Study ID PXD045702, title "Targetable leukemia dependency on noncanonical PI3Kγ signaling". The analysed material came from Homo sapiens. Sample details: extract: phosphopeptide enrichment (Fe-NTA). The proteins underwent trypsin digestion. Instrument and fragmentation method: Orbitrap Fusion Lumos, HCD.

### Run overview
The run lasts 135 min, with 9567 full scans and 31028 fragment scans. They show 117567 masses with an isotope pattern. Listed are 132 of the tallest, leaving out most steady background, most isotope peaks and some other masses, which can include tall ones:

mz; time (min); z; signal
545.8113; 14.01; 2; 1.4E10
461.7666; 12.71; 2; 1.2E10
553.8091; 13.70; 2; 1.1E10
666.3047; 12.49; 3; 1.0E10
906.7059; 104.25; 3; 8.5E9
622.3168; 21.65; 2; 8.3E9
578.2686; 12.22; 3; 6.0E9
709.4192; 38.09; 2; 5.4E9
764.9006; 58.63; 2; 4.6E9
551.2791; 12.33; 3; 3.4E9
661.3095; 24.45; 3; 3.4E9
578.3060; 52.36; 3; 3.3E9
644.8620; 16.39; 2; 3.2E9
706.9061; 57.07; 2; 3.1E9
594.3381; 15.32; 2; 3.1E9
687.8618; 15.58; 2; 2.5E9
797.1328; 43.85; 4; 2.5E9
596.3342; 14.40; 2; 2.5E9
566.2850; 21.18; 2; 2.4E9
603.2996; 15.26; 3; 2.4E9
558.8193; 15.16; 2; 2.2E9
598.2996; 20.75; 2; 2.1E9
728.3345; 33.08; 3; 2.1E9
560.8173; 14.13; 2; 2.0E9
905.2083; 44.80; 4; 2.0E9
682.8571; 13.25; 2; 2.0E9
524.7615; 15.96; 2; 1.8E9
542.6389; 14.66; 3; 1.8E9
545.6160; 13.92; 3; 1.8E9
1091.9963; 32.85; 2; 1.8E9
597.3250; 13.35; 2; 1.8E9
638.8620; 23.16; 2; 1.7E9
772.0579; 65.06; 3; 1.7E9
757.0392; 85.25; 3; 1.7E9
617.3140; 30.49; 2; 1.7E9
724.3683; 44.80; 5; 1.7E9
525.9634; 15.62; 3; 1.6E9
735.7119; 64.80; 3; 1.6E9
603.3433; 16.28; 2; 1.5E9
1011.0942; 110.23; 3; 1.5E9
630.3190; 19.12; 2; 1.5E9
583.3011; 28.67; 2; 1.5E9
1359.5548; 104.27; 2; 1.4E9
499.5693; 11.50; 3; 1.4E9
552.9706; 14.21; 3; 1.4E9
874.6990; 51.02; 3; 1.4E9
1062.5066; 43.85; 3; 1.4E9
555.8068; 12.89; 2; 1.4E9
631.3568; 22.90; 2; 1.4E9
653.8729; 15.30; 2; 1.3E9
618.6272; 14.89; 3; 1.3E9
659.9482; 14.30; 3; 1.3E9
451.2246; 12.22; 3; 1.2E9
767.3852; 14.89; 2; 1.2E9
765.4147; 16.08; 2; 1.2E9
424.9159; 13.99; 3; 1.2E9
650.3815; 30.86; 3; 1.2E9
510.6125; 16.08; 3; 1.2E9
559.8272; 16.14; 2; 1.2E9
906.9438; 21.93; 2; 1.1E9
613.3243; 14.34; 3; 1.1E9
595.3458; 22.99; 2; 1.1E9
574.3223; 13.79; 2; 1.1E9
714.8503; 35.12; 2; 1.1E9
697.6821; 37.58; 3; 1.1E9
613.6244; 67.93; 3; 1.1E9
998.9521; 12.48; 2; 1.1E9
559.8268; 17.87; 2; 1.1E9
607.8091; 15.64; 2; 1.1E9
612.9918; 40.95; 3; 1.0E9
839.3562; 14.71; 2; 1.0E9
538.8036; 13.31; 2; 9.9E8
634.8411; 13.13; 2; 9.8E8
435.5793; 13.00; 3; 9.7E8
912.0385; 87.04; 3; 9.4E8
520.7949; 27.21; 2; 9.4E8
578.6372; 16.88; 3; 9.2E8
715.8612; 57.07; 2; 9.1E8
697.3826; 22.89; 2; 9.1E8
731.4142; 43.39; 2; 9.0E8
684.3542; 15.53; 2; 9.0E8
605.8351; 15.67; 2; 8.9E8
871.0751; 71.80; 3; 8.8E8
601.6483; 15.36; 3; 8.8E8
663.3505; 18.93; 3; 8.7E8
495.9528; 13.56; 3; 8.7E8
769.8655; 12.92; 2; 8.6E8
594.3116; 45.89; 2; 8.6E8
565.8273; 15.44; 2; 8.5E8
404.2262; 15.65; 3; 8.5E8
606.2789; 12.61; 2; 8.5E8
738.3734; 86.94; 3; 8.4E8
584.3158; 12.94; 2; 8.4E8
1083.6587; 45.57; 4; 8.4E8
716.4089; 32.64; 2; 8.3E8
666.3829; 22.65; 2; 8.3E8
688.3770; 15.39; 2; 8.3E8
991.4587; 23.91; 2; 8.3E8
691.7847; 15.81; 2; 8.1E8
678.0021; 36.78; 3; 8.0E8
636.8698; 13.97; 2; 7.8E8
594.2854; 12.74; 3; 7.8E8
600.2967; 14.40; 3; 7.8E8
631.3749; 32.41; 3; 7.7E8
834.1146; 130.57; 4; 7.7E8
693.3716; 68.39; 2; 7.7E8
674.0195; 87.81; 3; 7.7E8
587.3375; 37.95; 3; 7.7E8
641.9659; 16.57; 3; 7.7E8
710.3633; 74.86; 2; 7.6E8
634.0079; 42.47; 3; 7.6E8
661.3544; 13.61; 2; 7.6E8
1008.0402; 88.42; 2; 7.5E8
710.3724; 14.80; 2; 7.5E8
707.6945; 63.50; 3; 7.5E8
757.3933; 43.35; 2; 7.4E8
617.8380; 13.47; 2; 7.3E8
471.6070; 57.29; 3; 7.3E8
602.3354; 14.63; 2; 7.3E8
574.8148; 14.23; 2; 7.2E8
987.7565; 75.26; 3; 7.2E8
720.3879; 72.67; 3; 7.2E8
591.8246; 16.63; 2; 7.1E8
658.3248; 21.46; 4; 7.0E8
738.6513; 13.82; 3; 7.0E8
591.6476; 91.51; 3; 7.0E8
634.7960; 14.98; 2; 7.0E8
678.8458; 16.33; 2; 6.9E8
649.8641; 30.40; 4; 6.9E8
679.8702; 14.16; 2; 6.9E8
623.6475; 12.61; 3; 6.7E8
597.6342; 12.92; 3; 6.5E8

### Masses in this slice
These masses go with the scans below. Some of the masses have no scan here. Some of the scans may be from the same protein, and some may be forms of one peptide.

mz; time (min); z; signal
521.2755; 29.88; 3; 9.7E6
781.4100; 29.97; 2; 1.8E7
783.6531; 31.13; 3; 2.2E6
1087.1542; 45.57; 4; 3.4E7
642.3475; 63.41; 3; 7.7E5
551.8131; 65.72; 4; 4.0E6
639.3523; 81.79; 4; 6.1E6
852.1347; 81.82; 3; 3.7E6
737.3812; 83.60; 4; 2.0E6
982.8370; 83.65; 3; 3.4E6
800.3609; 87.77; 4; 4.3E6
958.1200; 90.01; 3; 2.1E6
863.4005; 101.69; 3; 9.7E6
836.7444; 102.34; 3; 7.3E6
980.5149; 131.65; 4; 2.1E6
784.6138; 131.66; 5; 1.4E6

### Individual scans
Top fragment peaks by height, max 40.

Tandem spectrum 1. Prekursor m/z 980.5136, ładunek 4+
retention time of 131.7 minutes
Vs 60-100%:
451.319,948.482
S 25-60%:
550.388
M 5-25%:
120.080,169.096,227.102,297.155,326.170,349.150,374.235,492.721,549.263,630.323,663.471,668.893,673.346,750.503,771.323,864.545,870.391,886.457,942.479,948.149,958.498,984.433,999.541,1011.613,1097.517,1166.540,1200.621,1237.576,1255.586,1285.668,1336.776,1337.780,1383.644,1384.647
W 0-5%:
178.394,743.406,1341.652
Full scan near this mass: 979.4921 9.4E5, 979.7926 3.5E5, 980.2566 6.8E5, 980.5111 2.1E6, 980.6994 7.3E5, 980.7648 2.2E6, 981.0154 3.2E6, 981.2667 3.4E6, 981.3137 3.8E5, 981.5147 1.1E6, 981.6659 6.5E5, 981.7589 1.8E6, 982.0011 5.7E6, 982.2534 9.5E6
Fragment assignments:
451.32  y1
550.39  y2
984.43  b6
1337.78  y9 isotope
1336.78  y9
771.32  b4
1384.65  b10 isotope
1383.64  b10
1097.52  b7
1011.61  y6
227.10  EP internal
870.39  b5
864.55  y5
750.50  y4
663.47  y3
326.17  PEV internal
1285.67  b10-H3PO4
886.46  b6-H3PO4
630.32  PALSNF internal
297.16  AQP internal
120.08  imm F
668.89  y9²⁺
349.15  SNF internal
999.54  b7-H3PO4
1237.58  b9-H2O
1255.59  b9
673.35  b4-H3PO4
169.10  PA internal
1166.54  b8-H2O
Proposed peptide: (+304.21)-S(+79.97)PSDVNISAQPALSNFISQLEPEVFNSLVK(+304.21)
Confidence in the match: 85%
Could also be: (+304.21)-SPS(+79.97)DVNISAQPALSNFISQLEPEVFNSLVK(+304.21) (prob. 5%)
These differ only in where the modification sits.

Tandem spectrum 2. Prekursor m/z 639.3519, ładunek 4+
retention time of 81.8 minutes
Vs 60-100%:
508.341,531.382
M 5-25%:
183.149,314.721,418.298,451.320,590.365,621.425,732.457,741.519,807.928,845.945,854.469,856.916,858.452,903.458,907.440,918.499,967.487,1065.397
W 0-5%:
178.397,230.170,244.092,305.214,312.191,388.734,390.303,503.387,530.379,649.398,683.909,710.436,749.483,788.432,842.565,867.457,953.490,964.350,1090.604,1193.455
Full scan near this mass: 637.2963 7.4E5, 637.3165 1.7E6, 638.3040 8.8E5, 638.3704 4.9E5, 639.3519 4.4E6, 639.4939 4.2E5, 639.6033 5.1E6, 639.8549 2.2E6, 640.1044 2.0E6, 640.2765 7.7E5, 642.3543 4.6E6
Fragment assignments:
531.38  b2
508.34  y2
418.30  b1
741.52  b4
621.43  y3
903.46  b14²⁺
451.32  y1
967.49  b15²⁺
858.45  y14-H3PO4²⁺
907.44  y14²⁺
854.47  b14-H3PO4²⁺
918.50  b15-H3PO4²⁺
807.93  y13-H3PO4²⁺
856.92  y13²⁺
732.46  y4-NH3
845.95  b13²⁺
683.91  b11-H3PO4²⁺
312.19  PIT internal
749.48  y4
244.09  DQ internal
1090.60  y7
503.39  a2
649.40  b10²⁺
305.21  tag ion
842.57  b5
390.30  a1
Proposed peptide: (+304.21)-LIPITGGNARS(+79.97)PEDQLGK(+304.21)
Confidence in the match: 99%
Could also be: nothing close

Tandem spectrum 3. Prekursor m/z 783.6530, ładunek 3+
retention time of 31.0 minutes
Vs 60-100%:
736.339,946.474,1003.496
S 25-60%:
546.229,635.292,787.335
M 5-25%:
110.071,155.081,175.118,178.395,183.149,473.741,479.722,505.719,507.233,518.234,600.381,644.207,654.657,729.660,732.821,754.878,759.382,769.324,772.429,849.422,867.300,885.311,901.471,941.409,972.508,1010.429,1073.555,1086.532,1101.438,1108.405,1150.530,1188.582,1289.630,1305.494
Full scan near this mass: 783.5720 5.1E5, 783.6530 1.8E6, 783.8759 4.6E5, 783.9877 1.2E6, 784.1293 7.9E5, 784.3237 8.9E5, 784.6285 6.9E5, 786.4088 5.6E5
Fragment assignments:
736.34  y6
1003.50  y9
946.47  y8
787.34  b8-H3PO4
635.29  y5
546.23  b5-H3PO4
849.42  y7
941.41  b10-H3PO4
507.23  y4
732.82  y13²⁺
1101.44  b11-H3PO4
175.12  y1
473.74  y8²⁺
1086.53  y10-CH4SO
1305.49  b13-H3PO4
644.21  b5
518.23  PEHPG internal
110.07  imm H
867.30  b8-H2O
1150.53  y10
155.08  PG internal
885.31  b8
Proposed peptide: (+42.01)-AS(+79.97)PEHPGSPGC(+57.02)M(+15.99)GPITQC(+57.02)TAR
Confidence in the match: 98%
Could also be: nothing close

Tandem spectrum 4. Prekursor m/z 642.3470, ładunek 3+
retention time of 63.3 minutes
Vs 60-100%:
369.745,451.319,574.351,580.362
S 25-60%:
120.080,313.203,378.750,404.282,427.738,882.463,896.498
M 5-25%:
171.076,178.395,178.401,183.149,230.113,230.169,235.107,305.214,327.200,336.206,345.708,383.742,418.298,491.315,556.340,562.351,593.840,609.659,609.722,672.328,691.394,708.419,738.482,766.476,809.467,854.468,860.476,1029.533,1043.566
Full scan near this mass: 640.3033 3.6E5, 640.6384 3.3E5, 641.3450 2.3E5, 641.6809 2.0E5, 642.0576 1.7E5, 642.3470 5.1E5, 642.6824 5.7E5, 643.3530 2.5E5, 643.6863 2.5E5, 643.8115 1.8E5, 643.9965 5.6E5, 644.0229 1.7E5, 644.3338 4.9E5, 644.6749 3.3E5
Fragment assignments:
451.32  y1
574.35  b3-H3PO4
580.36  y2
882.46  b5
896.50  y5
120.08  imm F
404.28  b1
708.42  y3
809.47  y4
691.39  y3-NH3
672.33  b3
1043.57  y6
854.47  a5
230.11  TQ internal
305.21  tag ion
345.71  y3-H2O²⁺
562.35  y2-H2O
491.32  b2
235.11  FS internal
1029.53  b6
Proposed peptide: (+304.21)-VST(+79.97)PIFSTQEK(+304.21)
Confidence in the match: 98%
Could also be: nothing close

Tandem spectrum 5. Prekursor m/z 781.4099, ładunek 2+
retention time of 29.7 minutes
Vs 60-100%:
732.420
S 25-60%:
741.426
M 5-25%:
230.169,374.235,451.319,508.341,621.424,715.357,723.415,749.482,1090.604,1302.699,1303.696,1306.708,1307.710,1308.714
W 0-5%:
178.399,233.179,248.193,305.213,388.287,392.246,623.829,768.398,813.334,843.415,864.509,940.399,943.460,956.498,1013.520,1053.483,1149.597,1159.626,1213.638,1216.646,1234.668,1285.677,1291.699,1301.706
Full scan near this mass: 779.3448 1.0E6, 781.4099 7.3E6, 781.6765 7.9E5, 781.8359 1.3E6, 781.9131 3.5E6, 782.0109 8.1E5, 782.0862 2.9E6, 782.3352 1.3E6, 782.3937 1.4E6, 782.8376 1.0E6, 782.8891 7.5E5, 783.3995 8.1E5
Compared with scan 2, the neutral mass is about 992.57 Da lighter. Shared peaks include that scan's y1, y2, y3, y4 and y7.
Fragment assignments:
732.42  parent-H3PO4²⁺
1090.60  y7
508.34  y2
715.36  b4-H3PO4
749.48  y4
451.32  y1
621.42  y3
305.21  tag ion
864.51  y5
956.50  b6-H3PO4
843.42  b5-H3PO4
813.33  b4
1013.52  b7-H3PO4
Proposed peptide: (+304.21)-S(+79.97)PEDQLGK(+304.21)
Confidence in the match: 99%
Could also be: nothing close

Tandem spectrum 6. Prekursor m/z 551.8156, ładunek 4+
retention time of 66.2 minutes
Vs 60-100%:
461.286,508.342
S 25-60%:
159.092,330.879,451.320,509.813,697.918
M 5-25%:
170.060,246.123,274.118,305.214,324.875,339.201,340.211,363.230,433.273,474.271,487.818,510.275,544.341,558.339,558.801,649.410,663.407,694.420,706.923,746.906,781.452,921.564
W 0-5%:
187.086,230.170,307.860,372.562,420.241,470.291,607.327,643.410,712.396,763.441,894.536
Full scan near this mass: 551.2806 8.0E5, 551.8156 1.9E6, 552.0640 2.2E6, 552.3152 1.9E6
Fragment assignments:
508.34  y2
461.29  b3-H3PO4²⁺
509.81  b4-H3PO4²⁺
159.09  imm W
451.32  y1
781.45  y4
339.20  y3-NH3²⁺
694.42  y3
921.56  b3-H3PO4
663.41  b7-H3PO4²⁺
746.91  b8-H2O²⁺
246.12  SW-CO internal
558.34  b5-H3PO4²⁺
558.80  b4²⁺
510.28  b3²⁺
274.12  SW internal
706.92  b8-H3PO4²⁺
305.21  tag ion
712.40  b7²⁺
607.33  b5²⁺
420.24  b1
763.44  y4-H2O
894.54  y5
Proposed peptide: (+304.21)-DK(+304.21)S(+79.97)PPPLSWGK(+304.21)
Confidence in the match: 99%
Could also be: nothing close

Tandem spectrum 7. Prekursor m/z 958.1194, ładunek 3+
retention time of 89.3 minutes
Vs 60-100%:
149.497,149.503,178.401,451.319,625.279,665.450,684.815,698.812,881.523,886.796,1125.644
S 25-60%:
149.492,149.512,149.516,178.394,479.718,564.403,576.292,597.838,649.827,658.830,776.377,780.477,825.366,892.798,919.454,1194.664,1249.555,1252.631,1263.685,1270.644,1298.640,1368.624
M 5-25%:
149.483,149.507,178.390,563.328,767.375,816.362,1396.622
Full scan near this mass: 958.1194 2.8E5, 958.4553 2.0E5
Fragment assignments:
451.32  y1
1125.64  y7
625.28  b7²⁺
881.52  y5
698.81  b8²⁺
665.45  y3
1298.64  b8-H3PO4
576.29  b7-H3PO4²⁺
780.48  y4
649.83  b8-H3PO4²⁺
597.84  y8-H3PO4²⁺
564.40  y2
479.72  b5²⁺
1194.66  y8-H3PO4
825.37  b11-H3PO4²⁺
1249.56  b7
1368.62  a8
563.33  y7²⁺
1396.62  b8
Proposed peptide: (+304.21)-QRSS(+79.97)DYQFPSS(+79.97)PFTDTLK(+304.21)
Confidence in the match: 70%
Could also be: (+304.21)-QRS(+79.97)SDYQFPSS(+79.97)PFTDTLK(+304.21) (prob. 20%)
These differ only in where the modification sits.

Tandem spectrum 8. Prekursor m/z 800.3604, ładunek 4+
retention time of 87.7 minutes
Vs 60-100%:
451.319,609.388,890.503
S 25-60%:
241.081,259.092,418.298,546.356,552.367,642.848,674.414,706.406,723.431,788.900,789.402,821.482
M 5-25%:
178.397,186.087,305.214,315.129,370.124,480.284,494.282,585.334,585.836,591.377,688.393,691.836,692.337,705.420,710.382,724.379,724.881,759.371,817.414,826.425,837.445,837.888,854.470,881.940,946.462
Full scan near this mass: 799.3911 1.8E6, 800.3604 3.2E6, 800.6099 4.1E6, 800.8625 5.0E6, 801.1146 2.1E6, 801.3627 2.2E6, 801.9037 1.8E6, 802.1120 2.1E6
Fragment assignments:
451.32  y1
890.50  b5-H3PO4
609.39  y3
723.43  y4
674.41  b3
546.36  b2
552.37  y2
418.30  b1
259.09  EE internal
821.48  b4
706.41  y4-NH3
241.08  EE-H2O internal
854.47  y5
186.09  GQ internal
837.45  y5-NH3
591.38  y3-H2O
705.42  y4-H2O
315.13  EGQ internal
305.21  tag ion
Proposed peptide: (+304.21)-LQQFS(+79.97)PLS(+79.97)DYEGQEEEMNGTK(+304.21)
Confidence in the match: 95%
Could also be: nothing close

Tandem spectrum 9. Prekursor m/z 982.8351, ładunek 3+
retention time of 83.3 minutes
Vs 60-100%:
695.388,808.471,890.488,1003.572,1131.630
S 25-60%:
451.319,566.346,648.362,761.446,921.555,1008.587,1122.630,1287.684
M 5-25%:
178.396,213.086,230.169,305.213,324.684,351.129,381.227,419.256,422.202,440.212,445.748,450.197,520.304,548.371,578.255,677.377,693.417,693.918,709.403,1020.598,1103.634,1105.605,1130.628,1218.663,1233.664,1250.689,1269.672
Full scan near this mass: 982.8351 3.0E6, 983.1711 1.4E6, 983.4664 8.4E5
Fragment assignments:
1131.63  b7
890.49  b5
1003.57  b6
808.47  y4
695.39  y3
451.32  y1
761.45  b4
648.36  b3
566.35  y2
1122.63  y7
1008.59  y6
1287.68  b9-H3PO4
921.56  y5
1250.69  y8
1233.66  y8-NH3
213.09  PD internal
305.21  tag ion
1103.63  a7
1218.66  b8
677.38  y3-H2O
419.26  b1
520.30  b2
1105.61  y7-NH3
440.21  PDVQ internal
Proposed peptide: (+304.21)-NTQIELQSS(+79.97)PDVQNSLLEDK(+304.21)
Confidence in the match: 95%
Could also be: nothing close

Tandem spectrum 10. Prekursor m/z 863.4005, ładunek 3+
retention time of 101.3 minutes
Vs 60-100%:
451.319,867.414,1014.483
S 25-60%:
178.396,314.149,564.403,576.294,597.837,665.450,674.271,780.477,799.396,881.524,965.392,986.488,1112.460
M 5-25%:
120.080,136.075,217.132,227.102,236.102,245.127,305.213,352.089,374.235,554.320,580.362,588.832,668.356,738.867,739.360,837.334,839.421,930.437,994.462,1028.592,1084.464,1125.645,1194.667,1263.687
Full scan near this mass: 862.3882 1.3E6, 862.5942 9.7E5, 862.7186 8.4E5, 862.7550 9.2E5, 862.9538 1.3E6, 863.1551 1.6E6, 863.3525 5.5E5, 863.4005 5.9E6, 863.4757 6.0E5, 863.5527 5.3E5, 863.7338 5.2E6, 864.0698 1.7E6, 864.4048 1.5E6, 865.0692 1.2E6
Fragment assignments:
451.32  y1
1014.48  b6-H3PO4
867.41  b5-H3PO4
881.52  y5
965.39  b5
1112.46  b6
780.48  y4
564.40  y2
665.45  y3
576.29  b3-H3PO4
674.27  b3
597.84  y8-H3PO4²⁺
1125.65  y7
120.08  imm F
1084.46  a6
837.33  b4
739.36  b4-H3PO4
305.21  tag ion
136.08  imm Y
1194.67  y8-H3PO4
554.32  y7-H2O²⁺
738.87  y10²⁺
352.09  PSS(+79.97) internal
245.13  FP internal
217.13  FP-CO internal
1028.59  y6
Proposed peptide: (+304.21)-S(+79.97)SDYQFPSS(+79.97)PFTDTLK(+304.21)
Confidence in the match: 65%
Could also be: (+304.21)-SS(+79.97)DYQFPSS(+79.97)PFTDTLK(+304.21) (prob. 30%)
These differ only in where the modification sits.

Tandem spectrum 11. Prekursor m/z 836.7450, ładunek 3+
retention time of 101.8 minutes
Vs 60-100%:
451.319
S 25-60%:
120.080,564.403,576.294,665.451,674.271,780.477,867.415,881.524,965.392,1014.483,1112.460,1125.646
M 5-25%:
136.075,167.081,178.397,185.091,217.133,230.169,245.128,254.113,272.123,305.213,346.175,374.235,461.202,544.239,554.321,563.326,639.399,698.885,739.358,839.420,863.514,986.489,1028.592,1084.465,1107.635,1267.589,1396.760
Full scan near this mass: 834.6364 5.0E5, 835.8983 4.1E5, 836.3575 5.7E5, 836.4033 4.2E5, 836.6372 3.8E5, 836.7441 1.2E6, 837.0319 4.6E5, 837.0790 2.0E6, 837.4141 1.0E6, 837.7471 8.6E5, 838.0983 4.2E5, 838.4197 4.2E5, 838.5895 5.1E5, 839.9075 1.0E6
Fragment assignments:
451.32  y1
1014.48  b6-H3PO4
867.42  b5-H3PO4
965.39  b5
1112.46  b6
1125.65  y7
564.40  y2
881.52  y5
665.45  y3
120.08  imm F
780.48  y4
576.29  b3-H3PO4
674.27  b3
217.13  FP-CO internal
136.08  imm Y
254.11  PSS-H2O internal
245.13  FP internal
739.36  b4-H3PO4
563.33  y7²⁺
1084.47  a6
167.08  PS-H2O internal
554.32  y7-H2O²⁺
461.20  PFTD internal
1028.59  y6
1396.76  y10
185.09  PS internal
346.18  PFT internal
698.89  y10²⁺
1107.64  y7-H2O
305.21  tag ion
272.12  PSS internal
863.51  y5-H2O
Proposed peptide: (+304.21)-S(+79.97)SDYQFPSSPFTDTLK(+304.21)
Confidence in the match: 70%
Could also be: (+304.21)-SS(+79.97)DYQFPSSPFTDTLK(+304.21) (prob. 30%)
These differ only in where the modification sits.

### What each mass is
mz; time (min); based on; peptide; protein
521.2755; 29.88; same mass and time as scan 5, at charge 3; (+304.21)-S(+79.97)PEDQLGK(+304.21); TASOR
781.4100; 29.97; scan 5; (+304.21)-S(+79.97)PEDQLGK(+304.21); TASOR
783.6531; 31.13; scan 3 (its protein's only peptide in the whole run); (+42.01)-AS(+79.97)PEHPGSPGC(+57.02)M(+15.99)GPITQC(+57.02)TAR; SNX20 (rests on one peptide)
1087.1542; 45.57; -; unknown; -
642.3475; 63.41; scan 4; (+304.21)-VST(+79.97)PIFSTQEK(+304.21); TASOR
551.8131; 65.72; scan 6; (+304.21)-DK(+304.21)S(+79.97)PPPLSWGK(+304.21); TASOR
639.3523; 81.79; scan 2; (+304.21)-LIPITGGNARS(+79.97)PEDQLGK(+304.21); TASOR
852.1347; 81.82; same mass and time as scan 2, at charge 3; (+304.21)-LIPITGGNARS(+79.97)PEDQLGK(+304.21); TASOR
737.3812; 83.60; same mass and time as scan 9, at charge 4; (+304.21)-NTQIELQSS(+79.97)PDVQNSLLEDK(+304.21); TASOR
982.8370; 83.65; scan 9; (+304.21)-NTQIELQSS(+79.97)PDVQNSLLEDK(+304.21); TASOR
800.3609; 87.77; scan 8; (+304.21)-LQQFS(+79.97)PLS(+79.97)DYEGQEEEMNGTK(+304.21); TASOR
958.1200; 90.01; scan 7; (+304.21)-QRSS(+79.97)DYQFPSS(+79.97)PFTDTLK(+304.21) (site uncertain); TASOR
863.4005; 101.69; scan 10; (+304.21)-S(+79.97)SDYQFPSS(+79.97)PFTDTLK(+304.21) (site uncertain); TASOR
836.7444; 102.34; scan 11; (+304.21)-S(+79.97)SDYQFPSSPFTDTLK(+304.21) (site uncertain); TASOR
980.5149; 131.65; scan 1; (+304.21)-S(+79.97)PSDVNISAQPALSNFISQLEPEVFNSLVK(+304.21) (site uncertain); TASOR
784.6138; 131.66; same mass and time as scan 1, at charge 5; (+304.21)-S(+79.97)PSDVNISAQPALSNFISQLEPEVFNSLVK(+304.21) (site uncertain); TASOR

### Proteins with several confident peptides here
- Scans 1, 2, 4, 5, 6, 7, 8, 9, 10 and 11: 9 peptides of Protein TASOR (TASOR, Q9UK61). These scans cover residues 629-649, 917-934, 969-986, 1047-1057, 1193-1222, 1544-1563 and 1649-1659 of its 1670 residues.